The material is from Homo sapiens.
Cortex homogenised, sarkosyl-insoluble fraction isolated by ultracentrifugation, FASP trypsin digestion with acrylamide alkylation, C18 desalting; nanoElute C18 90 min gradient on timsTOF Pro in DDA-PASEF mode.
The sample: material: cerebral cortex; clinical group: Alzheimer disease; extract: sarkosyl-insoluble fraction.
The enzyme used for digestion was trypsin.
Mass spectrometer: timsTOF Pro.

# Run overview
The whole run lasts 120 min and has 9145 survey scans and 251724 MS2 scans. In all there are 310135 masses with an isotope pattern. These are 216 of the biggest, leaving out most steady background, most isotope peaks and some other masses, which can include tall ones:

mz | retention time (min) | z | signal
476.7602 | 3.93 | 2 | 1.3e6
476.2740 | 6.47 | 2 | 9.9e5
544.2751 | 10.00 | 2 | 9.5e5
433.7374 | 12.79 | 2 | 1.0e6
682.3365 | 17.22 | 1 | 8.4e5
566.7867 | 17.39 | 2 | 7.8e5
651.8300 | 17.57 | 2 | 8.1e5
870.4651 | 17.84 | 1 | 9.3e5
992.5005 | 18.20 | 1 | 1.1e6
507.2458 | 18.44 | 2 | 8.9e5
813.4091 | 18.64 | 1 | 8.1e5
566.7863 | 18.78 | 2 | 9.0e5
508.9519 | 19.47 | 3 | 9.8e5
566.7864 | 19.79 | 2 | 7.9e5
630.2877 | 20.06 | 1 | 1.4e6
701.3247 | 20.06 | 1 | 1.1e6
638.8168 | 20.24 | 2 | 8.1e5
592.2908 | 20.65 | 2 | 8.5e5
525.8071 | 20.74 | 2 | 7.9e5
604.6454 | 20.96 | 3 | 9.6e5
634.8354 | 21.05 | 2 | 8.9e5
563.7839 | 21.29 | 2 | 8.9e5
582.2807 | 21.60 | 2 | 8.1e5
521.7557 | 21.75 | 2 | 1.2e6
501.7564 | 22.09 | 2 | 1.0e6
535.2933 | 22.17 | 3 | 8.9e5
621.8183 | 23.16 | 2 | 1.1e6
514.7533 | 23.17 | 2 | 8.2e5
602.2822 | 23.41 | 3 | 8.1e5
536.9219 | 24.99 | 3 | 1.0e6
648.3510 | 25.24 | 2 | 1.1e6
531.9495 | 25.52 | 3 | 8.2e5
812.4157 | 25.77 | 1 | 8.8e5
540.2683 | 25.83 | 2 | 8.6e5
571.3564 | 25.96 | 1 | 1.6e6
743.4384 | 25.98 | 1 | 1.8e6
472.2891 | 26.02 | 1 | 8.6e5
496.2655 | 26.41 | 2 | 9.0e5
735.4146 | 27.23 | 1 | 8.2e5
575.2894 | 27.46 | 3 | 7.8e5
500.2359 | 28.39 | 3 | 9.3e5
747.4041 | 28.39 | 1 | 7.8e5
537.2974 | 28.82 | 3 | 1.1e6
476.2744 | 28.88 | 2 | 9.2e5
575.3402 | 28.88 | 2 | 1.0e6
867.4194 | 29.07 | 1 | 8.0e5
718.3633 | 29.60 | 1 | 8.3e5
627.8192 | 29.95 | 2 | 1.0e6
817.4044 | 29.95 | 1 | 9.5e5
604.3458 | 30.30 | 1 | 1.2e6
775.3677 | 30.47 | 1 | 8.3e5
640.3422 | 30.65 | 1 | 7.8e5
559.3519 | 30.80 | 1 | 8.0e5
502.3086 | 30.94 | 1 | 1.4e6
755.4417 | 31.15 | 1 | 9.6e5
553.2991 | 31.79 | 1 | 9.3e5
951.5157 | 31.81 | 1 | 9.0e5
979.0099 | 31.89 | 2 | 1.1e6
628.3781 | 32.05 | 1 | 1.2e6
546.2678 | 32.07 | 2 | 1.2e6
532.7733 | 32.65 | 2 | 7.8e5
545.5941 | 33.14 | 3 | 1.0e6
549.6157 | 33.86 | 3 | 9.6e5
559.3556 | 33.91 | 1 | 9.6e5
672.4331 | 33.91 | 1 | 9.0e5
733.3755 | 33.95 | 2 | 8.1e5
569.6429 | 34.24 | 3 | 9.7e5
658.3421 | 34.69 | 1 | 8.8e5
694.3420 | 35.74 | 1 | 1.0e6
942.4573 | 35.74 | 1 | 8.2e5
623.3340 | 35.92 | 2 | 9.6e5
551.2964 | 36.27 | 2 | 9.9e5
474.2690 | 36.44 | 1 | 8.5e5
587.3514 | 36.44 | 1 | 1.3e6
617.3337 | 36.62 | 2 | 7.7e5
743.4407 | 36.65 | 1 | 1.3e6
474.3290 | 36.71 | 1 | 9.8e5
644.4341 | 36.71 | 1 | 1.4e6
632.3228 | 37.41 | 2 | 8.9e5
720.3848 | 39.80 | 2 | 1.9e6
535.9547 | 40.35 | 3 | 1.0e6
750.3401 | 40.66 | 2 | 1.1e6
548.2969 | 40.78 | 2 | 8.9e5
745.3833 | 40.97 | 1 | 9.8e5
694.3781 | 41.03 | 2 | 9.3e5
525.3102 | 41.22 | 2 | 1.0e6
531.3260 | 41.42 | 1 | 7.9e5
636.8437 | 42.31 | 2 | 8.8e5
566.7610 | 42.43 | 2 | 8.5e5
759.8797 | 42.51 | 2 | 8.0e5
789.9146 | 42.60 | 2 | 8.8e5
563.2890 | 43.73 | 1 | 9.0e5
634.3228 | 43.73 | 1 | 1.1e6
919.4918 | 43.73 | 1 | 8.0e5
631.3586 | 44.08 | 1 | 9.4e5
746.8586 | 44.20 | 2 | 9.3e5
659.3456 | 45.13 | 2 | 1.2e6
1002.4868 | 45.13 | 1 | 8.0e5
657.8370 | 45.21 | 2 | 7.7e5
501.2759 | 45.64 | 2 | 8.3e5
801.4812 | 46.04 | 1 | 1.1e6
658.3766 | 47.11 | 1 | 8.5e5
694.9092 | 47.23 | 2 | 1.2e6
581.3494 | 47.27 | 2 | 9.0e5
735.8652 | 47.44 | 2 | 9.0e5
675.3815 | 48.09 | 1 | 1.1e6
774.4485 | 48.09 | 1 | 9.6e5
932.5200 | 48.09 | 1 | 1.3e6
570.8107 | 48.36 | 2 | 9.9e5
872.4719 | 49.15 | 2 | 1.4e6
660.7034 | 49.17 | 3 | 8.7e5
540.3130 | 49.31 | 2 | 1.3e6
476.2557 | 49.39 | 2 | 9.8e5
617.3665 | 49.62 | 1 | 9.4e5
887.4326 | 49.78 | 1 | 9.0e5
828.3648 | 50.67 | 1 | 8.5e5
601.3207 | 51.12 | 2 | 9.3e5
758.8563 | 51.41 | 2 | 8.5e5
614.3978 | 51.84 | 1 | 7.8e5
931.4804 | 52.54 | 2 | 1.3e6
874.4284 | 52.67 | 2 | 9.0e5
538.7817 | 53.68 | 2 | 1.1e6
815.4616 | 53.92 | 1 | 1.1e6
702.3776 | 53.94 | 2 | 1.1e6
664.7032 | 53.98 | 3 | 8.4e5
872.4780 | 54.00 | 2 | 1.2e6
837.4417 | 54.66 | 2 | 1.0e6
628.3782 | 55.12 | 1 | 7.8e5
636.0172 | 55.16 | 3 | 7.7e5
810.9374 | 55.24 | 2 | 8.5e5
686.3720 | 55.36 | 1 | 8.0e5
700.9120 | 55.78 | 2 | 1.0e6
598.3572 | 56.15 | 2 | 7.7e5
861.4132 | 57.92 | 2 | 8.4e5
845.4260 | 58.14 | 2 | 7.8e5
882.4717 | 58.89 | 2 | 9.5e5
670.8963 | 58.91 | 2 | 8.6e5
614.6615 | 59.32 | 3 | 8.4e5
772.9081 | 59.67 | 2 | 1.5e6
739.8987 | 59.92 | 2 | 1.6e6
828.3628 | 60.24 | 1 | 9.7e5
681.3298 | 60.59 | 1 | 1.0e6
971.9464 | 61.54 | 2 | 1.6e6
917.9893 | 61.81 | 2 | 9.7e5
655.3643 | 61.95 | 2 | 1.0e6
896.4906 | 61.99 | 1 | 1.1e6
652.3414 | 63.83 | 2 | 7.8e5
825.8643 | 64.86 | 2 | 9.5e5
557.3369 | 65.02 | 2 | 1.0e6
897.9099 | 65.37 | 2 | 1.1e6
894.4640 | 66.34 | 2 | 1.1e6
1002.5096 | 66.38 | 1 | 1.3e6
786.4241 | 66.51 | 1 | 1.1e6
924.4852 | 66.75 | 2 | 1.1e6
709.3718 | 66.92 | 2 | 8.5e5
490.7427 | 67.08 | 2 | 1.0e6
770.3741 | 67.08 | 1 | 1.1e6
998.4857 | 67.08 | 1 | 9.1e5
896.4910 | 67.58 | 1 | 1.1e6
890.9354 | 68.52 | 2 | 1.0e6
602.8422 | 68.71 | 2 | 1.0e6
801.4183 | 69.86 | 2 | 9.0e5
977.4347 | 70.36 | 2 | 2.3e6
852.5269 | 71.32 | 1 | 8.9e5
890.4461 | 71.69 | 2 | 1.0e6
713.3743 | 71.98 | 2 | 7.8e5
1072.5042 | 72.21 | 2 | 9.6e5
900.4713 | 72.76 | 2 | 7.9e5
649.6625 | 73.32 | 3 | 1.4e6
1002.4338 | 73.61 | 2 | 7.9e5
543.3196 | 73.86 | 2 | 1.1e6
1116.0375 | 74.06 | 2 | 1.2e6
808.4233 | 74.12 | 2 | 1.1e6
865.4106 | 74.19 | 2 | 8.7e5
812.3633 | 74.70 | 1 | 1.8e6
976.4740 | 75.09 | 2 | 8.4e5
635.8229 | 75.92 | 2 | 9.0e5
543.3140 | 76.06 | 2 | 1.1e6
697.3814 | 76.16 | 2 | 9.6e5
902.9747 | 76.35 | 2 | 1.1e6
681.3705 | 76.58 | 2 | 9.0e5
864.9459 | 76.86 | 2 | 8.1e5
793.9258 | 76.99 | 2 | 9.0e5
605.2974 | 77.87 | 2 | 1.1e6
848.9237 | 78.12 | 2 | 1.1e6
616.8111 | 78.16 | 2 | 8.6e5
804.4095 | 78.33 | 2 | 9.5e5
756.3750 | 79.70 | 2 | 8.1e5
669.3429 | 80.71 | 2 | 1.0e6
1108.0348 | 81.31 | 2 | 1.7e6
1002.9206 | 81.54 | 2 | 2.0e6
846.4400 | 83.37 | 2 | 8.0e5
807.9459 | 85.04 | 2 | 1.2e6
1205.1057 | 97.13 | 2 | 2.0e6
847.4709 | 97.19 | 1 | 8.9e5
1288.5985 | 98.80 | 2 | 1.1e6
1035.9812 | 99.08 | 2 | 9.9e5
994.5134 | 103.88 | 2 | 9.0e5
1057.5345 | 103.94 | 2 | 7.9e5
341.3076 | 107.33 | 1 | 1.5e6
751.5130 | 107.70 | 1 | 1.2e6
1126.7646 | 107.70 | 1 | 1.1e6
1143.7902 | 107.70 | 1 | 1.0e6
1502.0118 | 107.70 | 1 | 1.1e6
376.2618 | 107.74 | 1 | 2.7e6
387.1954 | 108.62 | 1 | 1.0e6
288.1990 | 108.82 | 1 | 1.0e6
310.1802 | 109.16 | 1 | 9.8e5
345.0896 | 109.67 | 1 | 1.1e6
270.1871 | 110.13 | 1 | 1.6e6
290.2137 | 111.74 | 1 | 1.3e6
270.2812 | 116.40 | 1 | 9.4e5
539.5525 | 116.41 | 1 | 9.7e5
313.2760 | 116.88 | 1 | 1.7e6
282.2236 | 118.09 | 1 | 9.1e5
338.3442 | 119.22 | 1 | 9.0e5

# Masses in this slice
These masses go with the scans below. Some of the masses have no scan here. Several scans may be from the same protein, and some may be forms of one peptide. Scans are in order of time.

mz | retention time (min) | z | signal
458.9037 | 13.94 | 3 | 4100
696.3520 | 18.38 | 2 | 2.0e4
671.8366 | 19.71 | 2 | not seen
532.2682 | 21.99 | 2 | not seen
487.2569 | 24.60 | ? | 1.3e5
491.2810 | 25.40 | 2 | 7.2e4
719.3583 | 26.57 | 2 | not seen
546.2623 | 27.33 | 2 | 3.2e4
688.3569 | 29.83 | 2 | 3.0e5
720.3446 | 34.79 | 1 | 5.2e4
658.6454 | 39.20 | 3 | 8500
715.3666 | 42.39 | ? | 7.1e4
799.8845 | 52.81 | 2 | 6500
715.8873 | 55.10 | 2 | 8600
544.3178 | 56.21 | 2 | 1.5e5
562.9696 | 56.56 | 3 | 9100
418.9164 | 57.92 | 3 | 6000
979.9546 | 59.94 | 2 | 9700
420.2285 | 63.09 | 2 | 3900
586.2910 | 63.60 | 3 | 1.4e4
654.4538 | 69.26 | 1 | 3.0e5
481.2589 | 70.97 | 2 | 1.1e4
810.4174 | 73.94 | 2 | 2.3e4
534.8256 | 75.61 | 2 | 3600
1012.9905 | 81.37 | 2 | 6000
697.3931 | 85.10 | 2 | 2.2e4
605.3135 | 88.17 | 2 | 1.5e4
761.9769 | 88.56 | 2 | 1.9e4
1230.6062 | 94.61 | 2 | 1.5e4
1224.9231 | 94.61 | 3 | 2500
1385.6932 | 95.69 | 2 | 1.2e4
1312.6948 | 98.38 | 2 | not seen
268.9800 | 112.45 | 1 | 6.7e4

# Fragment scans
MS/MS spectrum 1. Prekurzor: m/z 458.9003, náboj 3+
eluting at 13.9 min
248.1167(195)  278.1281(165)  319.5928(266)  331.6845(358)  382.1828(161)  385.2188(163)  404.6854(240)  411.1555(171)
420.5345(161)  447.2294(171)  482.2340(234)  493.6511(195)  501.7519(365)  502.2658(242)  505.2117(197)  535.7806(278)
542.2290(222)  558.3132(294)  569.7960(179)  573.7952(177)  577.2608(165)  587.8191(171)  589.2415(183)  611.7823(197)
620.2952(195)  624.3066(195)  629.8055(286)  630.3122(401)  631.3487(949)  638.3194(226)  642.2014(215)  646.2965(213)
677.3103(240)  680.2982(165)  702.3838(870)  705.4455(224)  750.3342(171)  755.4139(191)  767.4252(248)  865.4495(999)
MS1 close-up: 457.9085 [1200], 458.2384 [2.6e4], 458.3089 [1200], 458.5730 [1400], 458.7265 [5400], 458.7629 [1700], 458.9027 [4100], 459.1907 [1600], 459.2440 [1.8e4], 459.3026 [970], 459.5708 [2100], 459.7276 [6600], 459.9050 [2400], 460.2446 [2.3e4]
Fragment annotation:
631.35  y5
702.38  y6 +A
865.45  y7 +Y
501.75  y8++ +H
573.80  y10++ +SG
638.32  y11++ +E
629.81  y11-NH3++
630.31  y11-NH3++ isotope
Best candidate: VESGHYASQQIR
Est. probability: 0.99
Alternatives: none
Source protein: Triple functional domain protein (TRIO, O75962)

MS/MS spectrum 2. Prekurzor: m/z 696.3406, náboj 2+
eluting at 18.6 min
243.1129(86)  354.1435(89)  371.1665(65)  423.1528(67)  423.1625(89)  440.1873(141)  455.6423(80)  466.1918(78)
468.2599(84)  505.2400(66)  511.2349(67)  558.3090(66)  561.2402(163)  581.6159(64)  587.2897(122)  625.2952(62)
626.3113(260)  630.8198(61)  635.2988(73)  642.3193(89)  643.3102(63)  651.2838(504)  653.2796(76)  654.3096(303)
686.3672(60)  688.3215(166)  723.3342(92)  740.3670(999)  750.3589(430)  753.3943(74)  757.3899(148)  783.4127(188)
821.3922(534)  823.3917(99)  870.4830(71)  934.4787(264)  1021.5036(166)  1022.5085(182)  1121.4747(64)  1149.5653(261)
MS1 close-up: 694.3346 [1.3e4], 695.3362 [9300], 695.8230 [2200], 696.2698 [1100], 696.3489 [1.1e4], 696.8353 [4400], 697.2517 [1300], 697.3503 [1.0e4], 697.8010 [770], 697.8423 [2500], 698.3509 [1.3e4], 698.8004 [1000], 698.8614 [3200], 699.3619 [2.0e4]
Fragment annotation:
651.28  y6
750.36  y7 +V
821.39  y8 +A
934.48  y9 +L
1021.50  y10 +S
1149.57  y11 +Q
243.11  b2 +NQ
371.17  b3 +Q
642.32  b6 +SLA
587.29  y6-CH4SO
757.39  y8-CH4SO
870.48  y9-CH4SO
354.14  b3-NH3
440.19  b4-H2O
625.30  b6-NH3
1022.51  y10 isotope
Best candidate: NQQSLAVSNM[Oxidation]GAR
Est. probability: 0.99
Alternatives: none
Source protein: Tyrosine-protein phosphatase non-receptor type 9 (PTPN9, P43378)

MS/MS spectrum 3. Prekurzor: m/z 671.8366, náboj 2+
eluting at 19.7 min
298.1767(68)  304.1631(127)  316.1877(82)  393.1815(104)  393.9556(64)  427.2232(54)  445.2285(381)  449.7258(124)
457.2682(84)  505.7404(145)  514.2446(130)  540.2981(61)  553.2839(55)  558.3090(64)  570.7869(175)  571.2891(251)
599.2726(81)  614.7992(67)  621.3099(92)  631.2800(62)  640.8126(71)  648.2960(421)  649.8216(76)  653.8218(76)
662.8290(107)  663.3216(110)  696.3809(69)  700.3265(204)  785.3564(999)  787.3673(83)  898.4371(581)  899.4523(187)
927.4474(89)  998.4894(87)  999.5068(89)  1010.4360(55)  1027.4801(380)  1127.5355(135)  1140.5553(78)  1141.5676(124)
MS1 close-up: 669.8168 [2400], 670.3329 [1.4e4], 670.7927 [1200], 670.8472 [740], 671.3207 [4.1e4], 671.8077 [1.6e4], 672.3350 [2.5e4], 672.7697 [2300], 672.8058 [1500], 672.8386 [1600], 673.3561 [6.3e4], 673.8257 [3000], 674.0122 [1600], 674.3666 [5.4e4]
Fragment annotation:
304.16  y2 +ER
648.30  y5 +NTE
785.36  y6 +H
393.18  y6++
898.44  y7 +I
449.73  y7++
1027.48  y8 +E
514.24  y8++
1140.56  y9 +L
570.79  y9++
621.31  y10++ +T
316.19  b3 +TTL
445.23  b4 +E
558.31  b5 +I
298.18  b3-H2O
427.22  b4-H2O
540.30  b5-H2O
662.83  parent-H2O++
663.32  parent-NH3++
457.27  int TLEI
Best candidate: TTLEIHNTEER
Est. probability: 0.99
Alternatives: none
Source protein: Tyrosine-protein phosphatase non-receptor type 9 (PTPN9, P43378)

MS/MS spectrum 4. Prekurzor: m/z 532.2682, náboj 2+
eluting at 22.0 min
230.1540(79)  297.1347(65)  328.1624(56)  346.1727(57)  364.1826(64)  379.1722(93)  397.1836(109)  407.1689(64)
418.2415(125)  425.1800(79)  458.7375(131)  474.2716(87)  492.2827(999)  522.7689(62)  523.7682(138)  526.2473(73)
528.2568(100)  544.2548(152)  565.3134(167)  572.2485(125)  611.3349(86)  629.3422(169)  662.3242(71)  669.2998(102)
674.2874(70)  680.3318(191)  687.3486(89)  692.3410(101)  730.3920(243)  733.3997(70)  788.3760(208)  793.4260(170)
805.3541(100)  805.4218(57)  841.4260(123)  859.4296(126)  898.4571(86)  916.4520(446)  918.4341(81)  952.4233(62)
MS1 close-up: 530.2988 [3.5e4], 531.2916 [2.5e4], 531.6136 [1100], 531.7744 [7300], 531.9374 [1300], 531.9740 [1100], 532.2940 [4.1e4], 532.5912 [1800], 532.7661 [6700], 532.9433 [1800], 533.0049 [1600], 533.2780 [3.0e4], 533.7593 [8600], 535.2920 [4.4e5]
Fragment annotation:
492.28  y4
629.34  y5 +H
730.39  y6 +T
859.43  y7 +E
916.45  y8 +G
458.74  y8++
572.25  b5
669.30  b6 +P
230.15  y2-H2O
474.27  y4-H2O
611.33  y5-H2O
841.43  y7-H2O
544.25  a5
425.18  int GETH
Best candidate: FGETHPFTK
Est. probability: 0.99
Alternatives: none
Source protein: Leukotriene A-4 hydrolase (LTA4H, P09960)

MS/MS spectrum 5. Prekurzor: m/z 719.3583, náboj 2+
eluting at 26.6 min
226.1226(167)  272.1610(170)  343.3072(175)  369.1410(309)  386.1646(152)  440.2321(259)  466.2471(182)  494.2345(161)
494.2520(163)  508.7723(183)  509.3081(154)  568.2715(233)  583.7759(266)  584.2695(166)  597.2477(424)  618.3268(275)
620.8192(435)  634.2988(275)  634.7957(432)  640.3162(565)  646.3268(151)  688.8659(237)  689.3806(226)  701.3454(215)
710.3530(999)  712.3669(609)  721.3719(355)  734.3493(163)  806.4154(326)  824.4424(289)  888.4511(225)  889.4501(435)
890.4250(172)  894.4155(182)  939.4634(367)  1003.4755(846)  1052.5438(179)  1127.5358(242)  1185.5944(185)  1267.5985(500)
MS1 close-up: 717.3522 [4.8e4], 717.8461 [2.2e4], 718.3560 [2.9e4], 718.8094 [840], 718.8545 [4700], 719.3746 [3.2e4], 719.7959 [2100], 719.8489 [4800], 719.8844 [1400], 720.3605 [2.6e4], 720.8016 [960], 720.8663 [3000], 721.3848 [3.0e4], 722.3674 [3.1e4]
Fragment annotation:
440.23  y3 +QHR
640.32  y5 +AE
824.44  y7 +LA
939.46  y8 +D
1052.54  y9 +L
386.16  b3 +QQE
806.42  y7-H2O
646.33  y11-H2O++
369.14  b3-NH3
597.25  b5-NH3
710.35  parent-H2O++
Best candidate: QQELDLAAEQHR
Est. probability: 0.90
Alternatives: none
Source protein: Triple functional domain protein (TRIO, O75962)

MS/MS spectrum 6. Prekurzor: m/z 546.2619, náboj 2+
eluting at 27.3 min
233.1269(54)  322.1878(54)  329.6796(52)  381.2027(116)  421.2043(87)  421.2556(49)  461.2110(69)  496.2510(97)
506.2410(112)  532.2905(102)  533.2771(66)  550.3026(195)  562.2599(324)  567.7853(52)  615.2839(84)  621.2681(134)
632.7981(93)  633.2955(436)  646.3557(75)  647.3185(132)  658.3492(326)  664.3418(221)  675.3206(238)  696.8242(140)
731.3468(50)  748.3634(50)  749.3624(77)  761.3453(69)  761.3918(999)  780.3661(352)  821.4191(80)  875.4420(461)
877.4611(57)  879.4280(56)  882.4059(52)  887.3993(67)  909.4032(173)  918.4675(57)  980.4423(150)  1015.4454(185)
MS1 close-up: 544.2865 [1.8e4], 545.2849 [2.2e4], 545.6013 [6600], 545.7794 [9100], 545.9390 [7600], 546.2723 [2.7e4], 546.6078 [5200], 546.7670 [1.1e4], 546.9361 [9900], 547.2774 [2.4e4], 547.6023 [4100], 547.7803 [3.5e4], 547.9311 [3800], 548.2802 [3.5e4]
Fragment annotation:
322.19  y2 +FR
421.26  y3 +V
550.30  y4 +E
664.34  y5 +N
761.39  y6 +P
381.20  y6++
875.44  y7 +N
532.29  y4-H2O
533.28  y4-NH3
647.32  y5-NH3
Best candidate: SENPNEVFR
Est. probability: 0.99
Alternatives: none
Source protein: Ubiquitin carboxyl-terminal hydrolase 5 (USP5, P45974)

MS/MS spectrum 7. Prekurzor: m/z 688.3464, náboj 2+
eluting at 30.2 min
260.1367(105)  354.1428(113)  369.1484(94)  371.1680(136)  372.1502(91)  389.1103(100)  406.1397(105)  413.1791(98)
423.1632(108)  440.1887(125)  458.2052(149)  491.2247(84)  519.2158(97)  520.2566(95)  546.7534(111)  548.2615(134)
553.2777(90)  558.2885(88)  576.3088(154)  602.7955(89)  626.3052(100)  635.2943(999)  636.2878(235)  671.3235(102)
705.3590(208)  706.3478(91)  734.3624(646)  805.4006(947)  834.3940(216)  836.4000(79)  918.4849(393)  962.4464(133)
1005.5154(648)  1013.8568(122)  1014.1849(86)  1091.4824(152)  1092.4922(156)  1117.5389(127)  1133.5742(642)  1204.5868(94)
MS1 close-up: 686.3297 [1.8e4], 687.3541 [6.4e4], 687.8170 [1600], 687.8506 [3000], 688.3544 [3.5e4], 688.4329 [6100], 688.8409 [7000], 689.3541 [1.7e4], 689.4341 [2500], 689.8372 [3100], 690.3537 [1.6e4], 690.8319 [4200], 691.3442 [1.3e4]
Compared with scan 2, the neutral mass is about 15.99 Da lighter. The peaks in common include scan 2's b3. Moved by the same mass: scan 2's y6 to 635.29, y7 to 734.36, y8 to 805.40, y9 to 918.48, y10 to 1005.52.
Fragment annotation:
548.26  y5
635.29  y6 +S
734.36  y7 +V
805.40  y8 +A
918.48  y9 +L
1005.52  y10 +S
1133.57  y11 +Q
371.17  b3 +NQQ
458.21  b4 +S
558.29  y11-H2O++
354.14  b3-NH3
440.19  b4-H2O
553.28  b5-H2O
Best candidate: NQQSLAVSNMGAR
Est. probability: 0.99
Alternatives: none
Source protein: Tyrosine-protein phosphatase non-receptor type 9 (PTPN9, P43378)
Probable co-eluting peptide: AVLEQEETAAASR/2 at m/z 687.85, with y6 576.31, y7 705.36, y8 834.39, y11 1204.59

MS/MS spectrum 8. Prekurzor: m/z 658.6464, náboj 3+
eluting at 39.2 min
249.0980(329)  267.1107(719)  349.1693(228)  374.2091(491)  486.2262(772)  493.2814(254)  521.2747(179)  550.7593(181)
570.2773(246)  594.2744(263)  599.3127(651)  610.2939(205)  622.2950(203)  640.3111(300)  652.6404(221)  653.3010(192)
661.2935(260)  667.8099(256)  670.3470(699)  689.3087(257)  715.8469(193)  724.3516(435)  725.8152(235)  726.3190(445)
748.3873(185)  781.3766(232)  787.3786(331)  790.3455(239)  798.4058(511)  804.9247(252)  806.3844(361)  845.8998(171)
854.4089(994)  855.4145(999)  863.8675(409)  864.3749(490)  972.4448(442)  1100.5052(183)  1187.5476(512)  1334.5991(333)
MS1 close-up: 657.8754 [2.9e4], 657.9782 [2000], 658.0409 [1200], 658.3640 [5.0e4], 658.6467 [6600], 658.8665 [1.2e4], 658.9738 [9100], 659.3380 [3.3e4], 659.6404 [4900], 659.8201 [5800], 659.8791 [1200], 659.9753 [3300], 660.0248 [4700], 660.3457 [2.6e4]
Fragment annotation:
349.17  y2 +C[Propionamide]R
486.23  y3 +H
599.31  y4 +I
670.35  y5 +A
798.41  y6 +Q
972.44  y7 +C[Propionamide]
1100.51  y8 +Q
550.76  y8++
1187.55  y9 +S
594.27  y9++
1334.60  y10 +F
667.81  y10++
724.35  y11++ +L
854.41  y13++ +PY
267.11  b2 +EH
640.31  b5 +PYL
787.38  b6 +F
781.38  y6-NH3
715.85  y11-NH3++
845.90  y13-NH3++
249.10  b2-H2O
622.30  b5-H2O
652.64  parent-H2O+++
374.21  int PYL
521.27  int PYLF
Best candidate: EHPYLFSQC[Propionamide]QAIHC[Propionamide]R
Est. probability: 0.99
Alternatives: none
Source protein: Leukotriene A-4 hydrolase (LTA4H, P09960)

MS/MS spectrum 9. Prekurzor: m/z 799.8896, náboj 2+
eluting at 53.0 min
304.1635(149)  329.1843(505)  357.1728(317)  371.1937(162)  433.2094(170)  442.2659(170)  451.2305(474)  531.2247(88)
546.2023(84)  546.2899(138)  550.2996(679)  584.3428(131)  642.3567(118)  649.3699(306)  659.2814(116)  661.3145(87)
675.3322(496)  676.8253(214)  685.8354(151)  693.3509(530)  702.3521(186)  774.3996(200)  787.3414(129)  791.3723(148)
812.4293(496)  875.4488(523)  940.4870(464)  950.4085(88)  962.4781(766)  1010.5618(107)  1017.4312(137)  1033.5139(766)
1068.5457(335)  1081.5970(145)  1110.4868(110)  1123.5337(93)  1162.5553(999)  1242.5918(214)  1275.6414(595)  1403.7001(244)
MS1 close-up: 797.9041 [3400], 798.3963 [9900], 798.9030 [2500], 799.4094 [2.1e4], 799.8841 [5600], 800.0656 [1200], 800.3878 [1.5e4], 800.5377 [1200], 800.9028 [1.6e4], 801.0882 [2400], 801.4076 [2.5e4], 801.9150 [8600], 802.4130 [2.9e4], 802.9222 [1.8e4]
Fragment annotation:
304.16  y2 +ER
451.23  y3 +F
550.30  y4 +V
649.37  y5 +V
812.43  y6 +Y
940.49  y7 +Q
1068.55  y8 +Q
1242.59  y9 +C[Propionamide]
685.84  y10++ +Q
357.17  b3 +LDQ
531.22  b4 +C[Propionamide]
659.28  b5 +Q
787.34  b6 +Q
950.41  b7 +Y
676.83  y10-H2O++
329.18  a3
791.37  parent-NH3++
546.20  int DQC[Propionamide]Q
Best candidate: LDQC[Propionamide]QQYVVFER
Est. probability: 0.99
Alternatives: none
Source protein: Triple functional domain protein (TRIO, O75962) (or a close relative)

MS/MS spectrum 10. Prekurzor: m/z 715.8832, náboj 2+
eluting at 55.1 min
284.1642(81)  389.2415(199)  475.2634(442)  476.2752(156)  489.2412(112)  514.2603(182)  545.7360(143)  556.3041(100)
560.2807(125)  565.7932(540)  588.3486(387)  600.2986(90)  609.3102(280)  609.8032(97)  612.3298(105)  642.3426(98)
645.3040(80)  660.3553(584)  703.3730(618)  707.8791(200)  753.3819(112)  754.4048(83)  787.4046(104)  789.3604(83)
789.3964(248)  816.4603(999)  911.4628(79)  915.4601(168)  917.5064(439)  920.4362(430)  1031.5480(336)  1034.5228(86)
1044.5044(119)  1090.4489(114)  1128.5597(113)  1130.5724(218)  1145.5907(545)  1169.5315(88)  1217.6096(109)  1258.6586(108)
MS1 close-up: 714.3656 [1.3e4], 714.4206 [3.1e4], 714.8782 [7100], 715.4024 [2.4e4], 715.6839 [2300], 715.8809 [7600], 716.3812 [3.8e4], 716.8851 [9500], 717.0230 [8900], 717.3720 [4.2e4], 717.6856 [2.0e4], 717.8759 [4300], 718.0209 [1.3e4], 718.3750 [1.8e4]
Fragment annotation:
475.26  y4
588.35  y5 +L
703.37  y6 +D
816.46  y7 +L
917.51  y8 +T
1031.55  y9 +N
1145.59  y10 +N
1258.66  y11 +L
514.26  b5
1128.56  y10-NH3
Best candidate: TALNNTLDLSNVR
Est. probability: 0.99
Alternatives: none
Source protein: WASH complex subunit 5 (WASHC5, Q12768)
Probable co-eluting peptide: ITSPLMEPSSIEK/2 at m/z 716.38, with y3 389.24, y4 476.28, y6 660.36, y7 789.40, y8 920.44, y10 1130.57, y11 1217.61

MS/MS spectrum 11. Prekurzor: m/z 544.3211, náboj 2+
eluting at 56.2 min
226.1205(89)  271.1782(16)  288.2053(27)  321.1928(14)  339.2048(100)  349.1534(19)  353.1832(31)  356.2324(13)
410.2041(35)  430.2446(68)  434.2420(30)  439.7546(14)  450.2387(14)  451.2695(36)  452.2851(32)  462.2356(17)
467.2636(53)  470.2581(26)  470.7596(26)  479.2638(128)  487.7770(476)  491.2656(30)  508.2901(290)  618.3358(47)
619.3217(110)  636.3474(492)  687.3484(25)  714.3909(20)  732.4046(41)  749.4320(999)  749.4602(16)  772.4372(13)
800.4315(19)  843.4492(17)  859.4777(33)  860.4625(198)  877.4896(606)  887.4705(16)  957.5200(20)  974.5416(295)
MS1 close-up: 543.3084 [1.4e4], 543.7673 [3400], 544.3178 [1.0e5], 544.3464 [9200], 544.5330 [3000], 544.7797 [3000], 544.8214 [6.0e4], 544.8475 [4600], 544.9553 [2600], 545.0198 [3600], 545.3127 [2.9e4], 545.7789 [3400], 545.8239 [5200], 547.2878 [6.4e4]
Fragment annotation:
288.21  y2 +LR
451.27  y3 +Y
508.29  y4 +G
636.35  y5 +Q
749.43  y6 +L
877.49  y7 +Q
974.54  y8 +P
487.78  y8++
339.20  b3 +IPQ
452.29  b4 +L
800.43  b7 +QGY
271.18  y2-NH3
434.24  y3-NH3
491.27  y4-NH3
619.32  y5-NH3
732.40  y6-NH3
860.46  y7-NH3
957.52  y8-NH3
479.26  y8-NH3++
321.19  b3-H2O
772.44  a7
226.12  int PQ
349.15  int QGY
462.24  int LQGY
467.26  int PQLQ
687.35  int PQLQGY
Best candidate: IPQLQGYLR
Est. probability: 0.99
Alternatives: none
Source protein: Large ribosomal subunit protein eL6 (RPL6, Q02878)

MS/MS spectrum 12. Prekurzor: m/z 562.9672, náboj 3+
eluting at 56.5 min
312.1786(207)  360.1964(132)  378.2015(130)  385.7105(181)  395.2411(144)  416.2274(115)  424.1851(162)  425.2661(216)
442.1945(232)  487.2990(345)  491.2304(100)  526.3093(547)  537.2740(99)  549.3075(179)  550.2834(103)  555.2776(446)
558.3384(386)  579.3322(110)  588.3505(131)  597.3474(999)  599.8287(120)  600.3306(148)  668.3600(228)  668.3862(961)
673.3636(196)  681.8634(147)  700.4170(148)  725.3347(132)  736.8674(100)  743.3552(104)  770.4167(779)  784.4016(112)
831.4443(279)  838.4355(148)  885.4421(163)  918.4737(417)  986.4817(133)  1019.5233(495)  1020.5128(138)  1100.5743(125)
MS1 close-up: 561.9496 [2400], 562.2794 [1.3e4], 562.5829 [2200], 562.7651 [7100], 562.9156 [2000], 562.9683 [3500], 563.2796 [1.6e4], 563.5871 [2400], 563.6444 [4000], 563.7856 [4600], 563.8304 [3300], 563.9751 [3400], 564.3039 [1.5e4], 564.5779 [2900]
Fragment annotation:
312.18  y2 +HR
425.27  y3 +L
526.31  y4 +T
597.35  y5 +A
668.39  y6 +A
831.44  y7 +Y
416.23  y7++
918.47  y8 +S
555.28  b5
668.36  b6 +I
579.33  y5-H2O
537.27  b5-H2O
838.44  b8-H2O
442.19  int PDTQ
Best candidate: LPDTQITSYAATLHR
Est. probability: 0.99
Alternatives: none
Source protein: Hyccin 2 (HYCC2, Q8IXS8)

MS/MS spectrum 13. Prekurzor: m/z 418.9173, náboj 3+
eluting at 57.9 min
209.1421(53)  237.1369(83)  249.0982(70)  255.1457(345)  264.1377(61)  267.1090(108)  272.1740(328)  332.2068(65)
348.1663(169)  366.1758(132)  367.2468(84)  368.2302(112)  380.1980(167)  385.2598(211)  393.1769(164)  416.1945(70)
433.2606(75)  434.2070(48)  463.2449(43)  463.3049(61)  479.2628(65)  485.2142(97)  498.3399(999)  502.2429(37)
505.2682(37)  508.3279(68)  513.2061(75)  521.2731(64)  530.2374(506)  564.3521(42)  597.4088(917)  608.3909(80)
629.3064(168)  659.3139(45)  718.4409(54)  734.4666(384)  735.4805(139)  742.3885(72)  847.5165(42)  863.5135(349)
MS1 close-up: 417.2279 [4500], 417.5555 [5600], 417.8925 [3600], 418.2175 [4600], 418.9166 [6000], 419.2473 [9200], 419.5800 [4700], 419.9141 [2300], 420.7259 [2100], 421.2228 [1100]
Fragment annotation: nothing assigned
Best candidate: unassigned

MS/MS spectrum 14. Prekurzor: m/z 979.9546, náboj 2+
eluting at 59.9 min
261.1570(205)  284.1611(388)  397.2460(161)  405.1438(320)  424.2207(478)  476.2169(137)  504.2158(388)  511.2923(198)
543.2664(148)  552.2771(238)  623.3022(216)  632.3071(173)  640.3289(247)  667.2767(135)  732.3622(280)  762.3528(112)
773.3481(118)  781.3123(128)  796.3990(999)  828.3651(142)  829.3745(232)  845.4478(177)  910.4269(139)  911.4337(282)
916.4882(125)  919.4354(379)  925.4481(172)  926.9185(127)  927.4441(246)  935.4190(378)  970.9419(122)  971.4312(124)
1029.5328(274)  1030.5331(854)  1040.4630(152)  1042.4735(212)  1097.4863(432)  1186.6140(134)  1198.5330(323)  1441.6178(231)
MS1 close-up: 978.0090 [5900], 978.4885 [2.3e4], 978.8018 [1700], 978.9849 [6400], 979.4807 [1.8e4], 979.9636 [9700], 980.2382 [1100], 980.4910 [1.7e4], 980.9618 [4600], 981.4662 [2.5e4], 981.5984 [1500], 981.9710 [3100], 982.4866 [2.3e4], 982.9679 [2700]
Fragment annotation:
732.36  y6
845.45  y7 +I
916.49  y8 +A
1030.53  y9 +N
405.14  b3 +M[Oxidation]QE
504.22  b4 +V
667.28  b5 +Y
781.31  b6 +N
476.22  a4
970.94  parent-NH3++
Best candidate: M[Oxidation]QEVYNFNAINNSEIR selected as M+1
Est. probability: 0.60
Alternatives: M[Oxidation]QEVYN[Deamidated]FNAINNSEIR (0.20); another sequence or form (0.20)
Source protein: Leukotriene A-4 hydrolase (LTA4H, P09960), if the peptide is right

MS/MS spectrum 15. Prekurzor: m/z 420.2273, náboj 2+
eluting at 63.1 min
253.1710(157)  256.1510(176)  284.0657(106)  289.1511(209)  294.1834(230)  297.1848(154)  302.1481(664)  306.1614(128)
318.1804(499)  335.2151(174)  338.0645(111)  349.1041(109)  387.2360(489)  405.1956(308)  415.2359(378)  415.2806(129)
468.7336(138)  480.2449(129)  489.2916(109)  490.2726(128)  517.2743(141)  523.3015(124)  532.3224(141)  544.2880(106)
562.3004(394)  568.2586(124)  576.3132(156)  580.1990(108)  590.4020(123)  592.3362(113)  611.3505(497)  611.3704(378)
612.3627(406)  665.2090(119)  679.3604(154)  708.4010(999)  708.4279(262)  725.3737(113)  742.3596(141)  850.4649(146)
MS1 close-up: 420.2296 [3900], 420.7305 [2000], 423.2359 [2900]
Fragment annotation:
294.18  y2 +FK
611.35  y5 +GFL
708.40  y6 +P
Best candidate: MPGFLFK
Est. probability: 0.90
Alternatives: none
Source protein: Triple functional domain protein (TRIO, O75962)

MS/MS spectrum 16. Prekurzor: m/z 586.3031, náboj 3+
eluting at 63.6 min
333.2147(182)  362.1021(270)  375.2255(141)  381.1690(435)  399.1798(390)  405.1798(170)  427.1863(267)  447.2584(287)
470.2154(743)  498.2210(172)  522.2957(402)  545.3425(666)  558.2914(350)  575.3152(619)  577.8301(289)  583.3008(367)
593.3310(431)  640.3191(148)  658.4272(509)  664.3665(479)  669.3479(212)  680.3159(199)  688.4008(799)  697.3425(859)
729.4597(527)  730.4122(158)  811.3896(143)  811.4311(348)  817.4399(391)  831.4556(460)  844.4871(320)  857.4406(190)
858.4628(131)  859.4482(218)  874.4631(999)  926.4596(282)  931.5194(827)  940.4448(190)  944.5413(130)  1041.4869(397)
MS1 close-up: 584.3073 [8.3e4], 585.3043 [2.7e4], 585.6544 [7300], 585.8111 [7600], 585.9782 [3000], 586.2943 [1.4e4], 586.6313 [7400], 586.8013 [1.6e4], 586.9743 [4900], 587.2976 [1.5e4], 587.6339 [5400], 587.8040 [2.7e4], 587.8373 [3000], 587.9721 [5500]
Fragment annotation:
333.21  y3 +SVK
447.26  y4 +N
575.32  y5 +Q
688.40  y6 +L
817.44  y7 +E
874.46  y8 +G
399.18  b3 +HFN
470.22  b4 +A
583.30  b5 +L
640.32  b6 +G
697.34  b7 +G
940.44  b9 +WG
558.29  y5-NH3
857.44  y8-NH3
381.17  b3-H2O
680.32  b7-NH3
669.35  a7
Best candidate: HFNALGGWGELQNSVK
Est. probability: 0.99
Alternatives: none
Source protein: Leukotriene A-4 hydrolase (LTA4H, P09960)

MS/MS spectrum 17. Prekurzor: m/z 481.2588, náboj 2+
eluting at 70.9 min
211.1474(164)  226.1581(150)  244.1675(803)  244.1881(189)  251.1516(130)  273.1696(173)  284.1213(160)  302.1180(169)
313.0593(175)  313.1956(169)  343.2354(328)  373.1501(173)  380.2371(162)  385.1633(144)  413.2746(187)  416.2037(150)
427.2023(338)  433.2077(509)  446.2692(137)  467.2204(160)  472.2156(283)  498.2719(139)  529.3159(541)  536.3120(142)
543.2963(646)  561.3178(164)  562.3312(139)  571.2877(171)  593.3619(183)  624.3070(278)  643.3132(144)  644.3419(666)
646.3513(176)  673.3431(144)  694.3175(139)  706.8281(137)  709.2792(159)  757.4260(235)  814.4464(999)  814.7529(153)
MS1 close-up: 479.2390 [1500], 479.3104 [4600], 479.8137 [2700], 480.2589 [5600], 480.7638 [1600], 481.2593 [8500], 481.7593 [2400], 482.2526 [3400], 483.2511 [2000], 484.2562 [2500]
Fragment annotation:
244.17  y2 +PK
343.24  y3 +V
529.32  y4 +W
644.34  y5 +D
757.43  y6 +L
814.45  y7 +G
433.21  b4
Best candidate: FGLDWVPK
Est. probability: 0.99
Alternatives: none
Source protein: Ubiquitin carboxyl-terminal hydrolase 5 (USP5, P45974) (or a close relative)

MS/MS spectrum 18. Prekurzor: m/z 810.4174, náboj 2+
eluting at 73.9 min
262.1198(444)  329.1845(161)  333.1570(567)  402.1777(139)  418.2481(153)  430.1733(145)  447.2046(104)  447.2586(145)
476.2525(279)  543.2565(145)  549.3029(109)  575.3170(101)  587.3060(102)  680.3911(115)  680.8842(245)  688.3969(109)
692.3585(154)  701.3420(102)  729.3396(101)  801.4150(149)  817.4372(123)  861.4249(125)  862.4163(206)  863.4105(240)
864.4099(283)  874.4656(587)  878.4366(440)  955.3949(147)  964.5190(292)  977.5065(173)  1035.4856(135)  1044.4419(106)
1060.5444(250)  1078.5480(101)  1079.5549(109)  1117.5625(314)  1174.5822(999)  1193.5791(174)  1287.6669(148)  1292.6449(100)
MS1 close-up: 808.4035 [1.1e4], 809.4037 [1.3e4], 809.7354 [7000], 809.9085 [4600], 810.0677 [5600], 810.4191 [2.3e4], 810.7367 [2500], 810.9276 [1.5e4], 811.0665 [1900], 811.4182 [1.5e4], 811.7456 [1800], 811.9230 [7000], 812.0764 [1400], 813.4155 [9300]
Relative to scan 16, the neutral mass is about 137.07 Da lighter. The peaks in common include scan 16's y4, y5, y6, y7 and y8. Shifted by that mass: that scan's b3 to 262.12 (b2 here), b4 to 333.16 (b3 here).
Fragment annotation:
447.26  y4
575.32  y5 +Q
688.40  y6 +L
817.44  y7 +E
874.47  y8 +G
1060.54  y9 +W
1117.56  y10 +G
1174.58  y11 +G
1287.67  y12 +L
262.12  b2 +FN
333.16  b3 +A
543.26  b6-NH3
729.34  b7-NH3
801.42  parent-H2O++
430.17  int GWGE
Best candidate: FNALGGWGELQNSVK
Est. probability: 0.99
Alternatives: none
Source protein: Leukotriene A-4 hydrolase (LTA4H, P09960)

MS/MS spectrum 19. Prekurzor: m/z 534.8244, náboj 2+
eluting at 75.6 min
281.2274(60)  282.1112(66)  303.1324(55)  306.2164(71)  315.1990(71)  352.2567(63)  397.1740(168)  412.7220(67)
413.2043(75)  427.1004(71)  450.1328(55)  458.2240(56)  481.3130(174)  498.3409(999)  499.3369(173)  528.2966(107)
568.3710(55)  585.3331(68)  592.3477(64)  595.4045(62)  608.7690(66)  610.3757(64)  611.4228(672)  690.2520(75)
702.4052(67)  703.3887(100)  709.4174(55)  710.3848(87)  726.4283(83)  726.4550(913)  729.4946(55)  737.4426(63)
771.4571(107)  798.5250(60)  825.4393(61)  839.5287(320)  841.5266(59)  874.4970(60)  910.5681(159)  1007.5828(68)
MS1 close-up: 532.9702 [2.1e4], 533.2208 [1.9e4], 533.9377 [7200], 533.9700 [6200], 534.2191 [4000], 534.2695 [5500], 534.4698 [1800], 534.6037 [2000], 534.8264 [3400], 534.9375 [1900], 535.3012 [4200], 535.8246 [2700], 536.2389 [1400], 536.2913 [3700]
Fragment annotation:
498.34  y4
611.42  y5 +L
306.22  y5++
726.46  y6 +D
839.53  y7 +L
910.57  y8 +A
458.22  b5
481.31  y4-NH3
709.42  y6-NH3
Best candidate: ASALDLPLLR
Est. probability: 0.99
Alternatives: none
Source protein: WASH complex subunit 5 (WASHC5, Q12768)

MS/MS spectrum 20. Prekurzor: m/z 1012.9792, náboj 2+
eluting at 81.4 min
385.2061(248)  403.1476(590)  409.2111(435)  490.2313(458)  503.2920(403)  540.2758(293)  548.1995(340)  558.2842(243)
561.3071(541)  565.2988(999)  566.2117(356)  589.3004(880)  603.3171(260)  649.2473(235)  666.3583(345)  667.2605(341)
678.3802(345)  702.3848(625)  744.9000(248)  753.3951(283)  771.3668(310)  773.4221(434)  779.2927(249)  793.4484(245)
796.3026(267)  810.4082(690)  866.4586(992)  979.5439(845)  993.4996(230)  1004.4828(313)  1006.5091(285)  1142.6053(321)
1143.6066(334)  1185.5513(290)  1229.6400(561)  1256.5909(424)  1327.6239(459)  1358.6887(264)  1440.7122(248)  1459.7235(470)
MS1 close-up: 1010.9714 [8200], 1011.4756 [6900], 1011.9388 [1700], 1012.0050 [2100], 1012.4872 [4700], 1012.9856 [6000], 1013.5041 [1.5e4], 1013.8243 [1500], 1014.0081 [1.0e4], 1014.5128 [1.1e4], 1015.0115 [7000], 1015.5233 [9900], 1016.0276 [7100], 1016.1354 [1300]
Fragment annotation:
409.21  y3 +DFK
565.30  y5 +GV
678.38  y6 +I
866.46  y8 +ST
979.54  y9 +I
1142.61  y10 +Y
1229.64  y11 +S
1358.69  y12 +E
1459.72  y13 +T
403.15  b4
566.21  b5 +Y
667.26  b6 +T
796.30  b7 +E
548.20  b5-H2O
649.25  b6-H2O
385.21  int IGVD
1143.61  y10 isotope
Best candidate: ADDTYTESYISTIGVDFK
Est. probability: 0.99
Alternatives: none
Source protein: Ras-related protein Rab-1A (RAB1A, P62820) (or a close relative)

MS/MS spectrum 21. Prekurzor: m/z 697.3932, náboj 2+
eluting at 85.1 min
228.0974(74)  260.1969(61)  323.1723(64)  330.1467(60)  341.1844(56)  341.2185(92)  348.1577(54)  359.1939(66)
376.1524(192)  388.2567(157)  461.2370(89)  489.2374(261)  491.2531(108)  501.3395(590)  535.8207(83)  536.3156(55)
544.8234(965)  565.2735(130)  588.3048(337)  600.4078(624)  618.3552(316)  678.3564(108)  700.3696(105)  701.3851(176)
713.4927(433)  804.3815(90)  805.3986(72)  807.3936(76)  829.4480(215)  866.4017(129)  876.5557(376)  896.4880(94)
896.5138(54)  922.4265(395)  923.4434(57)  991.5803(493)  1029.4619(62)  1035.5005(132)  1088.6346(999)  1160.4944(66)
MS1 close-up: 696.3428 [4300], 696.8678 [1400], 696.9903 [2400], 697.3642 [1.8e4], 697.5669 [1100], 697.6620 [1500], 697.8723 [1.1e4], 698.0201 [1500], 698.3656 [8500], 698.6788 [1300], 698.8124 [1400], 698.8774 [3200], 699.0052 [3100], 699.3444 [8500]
Fragment annotation:
260.20  y2 +IK
388.26  y3 +Q
501.34  y4 +I
600.41  y5 +V
713.49  y6 +L
876.56  y7 +Y
991.58  y8 +D
1088.63  y9 +P
544.82  y9++
618.36  y10++ +F
535.82  y9-H2O++
341.22  int VIQ
376.15  int PDY
489.24  int PDYL
491.25  int DYLV
588.30  int PDYLV
701.39  int PDYLVI
Best candidate: ASFPDYLVIQIK
Est. probability: 0.99
Alternatives: none
Source protein: Ubiquitin carboxyl-terminal hydrolase 5 (USP5, P45974)

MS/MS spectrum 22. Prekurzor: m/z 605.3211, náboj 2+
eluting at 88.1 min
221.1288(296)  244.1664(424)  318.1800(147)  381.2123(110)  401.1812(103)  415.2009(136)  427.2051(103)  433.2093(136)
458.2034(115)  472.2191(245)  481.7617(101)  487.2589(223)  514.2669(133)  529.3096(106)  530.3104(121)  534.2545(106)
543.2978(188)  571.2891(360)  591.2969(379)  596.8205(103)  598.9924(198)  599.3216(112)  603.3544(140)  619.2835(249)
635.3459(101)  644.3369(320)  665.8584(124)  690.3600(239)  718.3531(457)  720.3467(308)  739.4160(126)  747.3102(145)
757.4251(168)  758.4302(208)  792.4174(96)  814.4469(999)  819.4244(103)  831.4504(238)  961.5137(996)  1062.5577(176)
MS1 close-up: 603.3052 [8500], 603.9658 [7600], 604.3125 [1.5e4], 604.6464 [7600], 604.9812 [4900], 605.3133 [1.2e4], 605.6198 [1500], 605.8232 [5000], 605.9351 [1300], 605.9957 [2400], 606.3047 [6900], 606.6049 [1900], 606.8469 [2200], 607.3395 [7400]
Compared with scan 17, the neutral mass is about 248.12 Da heavier. The peaks in common include that scan's y2, y4, y5, y6 and y7.
Fragment annotation:
244.17  y2 +PK
529.31  y4 +WV
644.34  y5 +D
757.43  y6 +L
814.45  y7 +G
961.51  y8 +F
1062.56  y9 +T
739.42  y6-H2O
221.13  a2
318.18  int FGL
401.18  int DWV
415.20  int LDW
433.21  int FGLD
472.22  int GLDW
514.27  int LDWV
Best candidate: FTFGLDWVPK
Est. probability: 0.99
Alternatives: none
Source protein: Ubiquitin carboxyl-terminal hydrolase 5 (USP5, P45974) (or a close relative)

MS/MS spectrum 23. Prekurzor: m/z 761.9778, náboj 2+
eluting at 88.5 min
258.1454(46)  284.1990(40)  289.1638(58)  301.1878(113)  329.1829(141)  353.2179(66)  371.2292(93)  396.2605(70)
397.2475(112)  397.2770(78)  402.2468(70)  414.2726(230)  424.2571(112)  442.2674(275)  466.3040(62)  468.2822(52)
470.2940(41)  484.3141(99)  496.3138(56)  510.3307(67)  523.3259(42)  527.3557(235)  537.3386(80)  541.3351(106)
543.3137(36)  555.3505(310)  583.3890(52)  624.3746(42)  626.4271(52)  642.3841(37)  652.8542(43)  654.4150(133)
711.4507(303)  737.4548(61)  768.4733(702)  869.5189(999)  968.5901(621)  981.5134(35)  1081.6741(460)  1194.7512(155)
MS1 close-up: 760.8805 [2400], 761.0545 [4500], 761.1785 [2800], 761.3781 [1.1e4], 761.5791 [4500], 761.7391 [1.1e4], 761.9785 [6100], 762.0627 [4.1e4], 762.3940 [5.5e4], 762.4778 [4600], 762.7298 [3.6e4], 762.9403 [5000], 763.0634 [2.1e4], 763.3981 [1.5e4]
Fragment annotation:
289.16  y2 +NR
402.25  y3 +L
711.45  y6 +PLV
768.47  y7 +G
869.52  y8 +T
968.59  y9 +V
1081.67  y10 +L
541.34  y10++
1194.75  y11 +L
329.18  b4
442.27  b5 +L
555.35  b6 +L
654.42  b7 +V
424.26  b5-H2O
537.34  b6-H2O
737.45  b8-H2O
301.19  a4
414.27  a5
527.36  a6
626.43  a7
258.15  int SGL
284.20  int GLL
371.23  int SGLL
Best candidate: ASGLLLVTGPLVLNR
Est. probability: 0.99
Alternatives: none
Source protein: Large ribosomal subunit protein eL6 (RPL6, Q02878)

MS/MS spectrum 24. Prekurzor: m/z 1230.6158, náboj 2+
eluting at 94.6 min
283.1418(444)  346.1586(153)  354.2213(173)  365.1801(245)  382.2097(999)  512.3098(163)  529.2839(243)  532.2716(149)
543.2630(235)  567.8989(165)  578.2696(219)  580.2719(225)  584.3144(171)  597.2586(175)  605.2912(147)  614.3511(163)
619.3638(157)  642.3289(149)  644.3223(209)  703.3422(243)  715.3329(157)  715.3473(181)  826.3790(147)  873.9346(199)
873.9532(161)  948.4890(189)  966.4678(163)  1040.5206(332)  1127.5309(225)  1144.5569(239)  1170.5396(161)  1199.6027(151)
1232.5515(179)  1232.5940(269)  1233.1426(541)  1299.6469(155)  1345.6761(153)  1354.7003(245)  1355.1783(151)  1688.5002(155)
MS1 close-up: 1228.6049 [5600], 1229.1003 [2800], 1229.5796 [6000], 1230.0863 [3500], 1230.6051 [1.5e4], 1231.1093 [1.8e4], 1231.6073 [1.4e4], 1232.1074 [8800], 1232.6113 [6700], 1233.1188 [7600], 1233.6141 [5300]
Fragment annotation: nothing assigned
Best candidate: no peptide assigned

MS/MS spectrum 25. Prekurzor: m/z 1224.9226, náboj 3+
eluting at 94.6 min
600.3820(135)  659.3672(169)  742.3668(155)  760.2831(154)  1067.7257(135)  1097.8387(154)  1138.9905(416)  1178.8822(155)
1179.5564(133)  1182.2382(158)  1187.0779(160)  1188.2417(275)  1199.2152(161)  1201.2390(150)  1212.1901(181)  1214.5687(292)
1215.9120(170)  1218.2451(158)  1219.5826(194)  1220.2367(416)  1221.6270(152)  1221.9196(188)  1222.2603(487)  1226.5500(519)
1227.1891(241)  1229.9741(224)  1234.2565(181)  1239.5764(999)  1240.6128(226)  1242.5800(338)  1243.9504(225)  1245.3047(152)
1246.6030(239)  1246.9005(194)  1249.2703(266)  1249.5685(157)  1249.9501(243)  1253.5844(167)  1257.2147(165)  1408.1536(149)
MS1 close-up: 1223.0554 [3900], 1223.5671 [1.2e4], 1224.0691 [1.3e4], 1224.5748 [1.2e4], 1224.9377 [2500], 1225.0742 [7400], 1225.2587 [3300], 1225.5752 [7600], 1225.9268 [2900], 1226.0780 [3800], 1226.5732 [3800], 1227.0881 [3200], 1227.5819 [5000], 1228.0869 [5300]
Fragment annotation: nothing assigned
Best candidate: unassigned

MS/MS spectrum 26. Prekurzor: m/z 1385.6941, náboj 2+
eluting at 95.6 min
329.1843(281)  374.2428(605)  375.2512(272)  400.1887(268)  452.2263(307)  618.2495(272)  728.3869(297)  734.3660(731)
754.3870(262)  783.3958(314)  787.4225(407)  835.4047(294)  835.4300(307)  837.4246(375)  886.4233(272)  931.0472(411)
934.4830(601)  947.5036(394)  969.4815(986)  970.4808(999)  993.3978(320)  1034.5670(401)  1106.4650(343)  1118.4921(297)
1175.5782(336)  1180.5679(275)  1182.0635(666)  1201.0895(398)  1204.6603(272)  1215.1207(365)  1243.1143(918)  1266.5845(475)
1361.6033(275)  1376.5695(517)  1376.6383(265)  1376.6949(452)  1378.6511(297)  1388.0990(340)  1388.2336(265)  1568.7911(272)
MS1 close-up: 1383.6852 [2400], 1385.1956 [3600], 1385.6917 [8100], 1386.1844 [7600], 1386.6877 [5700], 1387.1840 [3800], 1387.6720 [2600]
Fragment annotation:
374.24  y4
734.37  y8
835.40  y9 +T
934.48  y10 +V
969.48  b10
1180.57  b13 +GPG
970.48  y21-NH3++
1376.69  parent-NH3++
Best candidate: VWGVGNEAGVGPGLGEWAVVTGSTDGIGK selected as M+1
Est. probability: 0.40
Alternatives: another sequence or form (0.60)
Source protein: Very-long-chain 3-oxoacyl-CoA reductase (HSD17B12, Q53GQ0), if the peptide is right

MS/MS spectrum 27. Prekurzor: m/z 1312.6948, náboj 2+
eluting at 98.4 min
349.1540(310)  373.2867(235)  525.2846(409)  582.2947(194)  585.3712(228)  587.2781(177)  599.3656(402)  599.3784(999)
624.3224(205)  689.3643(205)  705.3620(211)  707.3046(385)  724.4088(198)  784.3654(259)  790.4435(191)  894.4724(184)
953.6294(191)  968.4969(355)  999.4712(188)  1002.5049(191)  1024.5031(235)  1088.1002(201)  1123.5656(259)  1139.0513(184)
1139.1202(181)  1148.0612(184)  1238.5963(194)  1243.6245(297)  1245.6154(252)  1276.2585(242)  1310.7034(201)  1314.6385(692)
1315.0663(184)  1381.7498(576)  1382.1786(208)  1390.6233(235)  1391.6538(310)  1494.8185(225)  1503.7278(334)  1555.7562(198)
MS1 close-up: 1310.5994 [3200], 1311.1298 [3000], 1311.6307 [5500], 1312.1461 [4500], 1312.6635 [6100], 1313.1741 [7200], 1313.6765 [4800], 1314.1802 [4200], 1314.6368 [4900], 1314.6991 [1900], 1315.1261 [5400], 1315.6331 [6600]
Fragment annotation:
373.29  y3 +LLK
599.38  y5 +PE
1381.75  y12
1494.82  y13 +I
1088.10  y20++
349.15  b3 +NAY
1243.62  b12
999.47  b9-NH3
Best candidate: NAYTPQEIVGGIPDSEQLLPELLK
Est. probability: 0.90
Alternatives: none
Source protein: N-acetylgalactosamine-6-sulfatase (GALNS, P34059)

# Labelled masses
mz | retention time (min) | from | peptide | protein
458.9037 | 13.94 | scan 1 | VESGHYASQQIR | TRIO
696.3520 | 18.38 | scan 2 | NQQSLAVSNM[Oxidation]GAR | PTPN9
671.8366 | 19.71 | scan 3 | TTLEIHNTEER | PTPN9
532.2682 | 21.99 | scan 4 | FGETHPFTK | LTA4H
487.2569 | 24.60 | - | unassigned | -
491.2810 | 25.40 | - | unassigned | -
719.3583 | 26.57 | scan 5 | QQELDLAAEQHR | TRIO
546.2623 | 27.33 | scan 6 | SENPNEVFR | USP5
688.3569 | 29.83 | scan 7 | NQQSLAVSNMGAR | PTPN9
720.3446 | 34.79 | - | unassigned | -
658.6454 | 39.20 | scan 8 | EHPYLFSQC[Propionamide]QAIHC[Propionamide]R | LTA4H
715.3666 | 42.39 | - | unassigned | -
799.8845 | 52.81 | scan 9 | LDQC[Propionamide]QQYVVFER | TRIO (or a close relative)
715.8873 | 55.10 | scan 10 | TALNNTLDLSNVR | WASHC5
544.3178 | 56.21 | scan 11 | IPQLQGYLR | RPL6
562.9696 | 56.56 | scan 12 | LPDTQITSYAATLHR | HYCC2
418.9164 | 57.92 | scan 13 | unassigned | -
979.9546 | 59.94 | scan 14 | M[Oxidation]QEVYNFNAINNSEIR selected as M+1 (uncertain) | LTA4H, if the peptide is right
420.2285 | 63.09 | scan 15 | MPGFLFK | TRIO
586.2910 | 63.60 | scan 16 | HFNALGGWGELQNSVK | LTA4H
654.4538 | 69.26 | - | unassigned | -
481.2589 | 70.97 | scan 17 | FGLDWVPK | USP5 (or a close relative)
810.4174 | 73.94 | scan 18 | FNALGGWGELQNSVK | LTA4H
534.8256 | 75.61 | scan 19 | ASALDLPLLR | WASHC5
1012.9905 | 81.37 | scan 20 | ADDTYTESYISTIGVDFK | RAB1A (or a close relative)
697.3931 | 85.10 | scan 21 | ASFPDYLVIQIK | USP5
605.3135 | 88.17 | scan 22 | FTFGLDWVPK | USP5 (or a close relative)
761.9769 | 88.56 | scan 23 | ASGLLLVTGPLVLNR | RPL6
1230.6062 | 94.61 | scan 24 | unassigned | -
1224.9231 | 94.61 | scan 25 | unassigned | -
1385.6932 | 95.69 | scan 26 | VWGVGNEAGVGPGLGEWAVVTGSTDGIGK selected as M+1 (only a guess) | HSD17B12, if the peptide is right
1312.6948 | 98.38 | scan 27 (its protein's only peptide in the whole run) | NAYTPQEIVGGIPDSEQLLPELLK | GALNS (rests on one peptide)
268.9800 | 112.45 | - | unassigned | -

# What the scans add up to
- Scans 1, 5, 9 and 15: 4 peptides of Triple functional domain protein (TRIO, O75962). These scans cover residues 409-420, 889-900, 1134-1145 and 2209-2215 of its 3097 residues. 1 of the peptides could also come from a close relative.
- Scans 2, 3 and 7: 2 peptides of Tyrosine-protein phosphatase non-receptor type 9 (PTPN9, P43378). These scans cover residues 445-455 and 489-501 of its 593 residues.
- Scans 4, 8, 16 and 18: 4 peptides of Leukotriene A-4 hydrolase (LTA4H, P09960). These scans cover residues 128-142, 340-355 and 357-365 of its 611 residues. Scan 14 may belong here too.
- Scans 6, 17, 21 and 22: 4 peptides of Ubiquitin carboxyl-terminal hydrolase 5 (USP5, P45974). These scans cover residues 454-462, 563-574 and 576-585 of its 858 residues. 2 of the peptides could also come from a close relative.
- Scans 10 and 19: 2 peptides of WASH complex subunit 5 (WASHC5, Q12768). These scans cover residues 312-324 and 590-599 of its 1159 residues.
- Scans 11 and 23: 2 peptides of Large ribosomal subunit protein eL6 (RPL6, Q02878). These scans cover residues 169-183 and 264-272 of its 288 residues.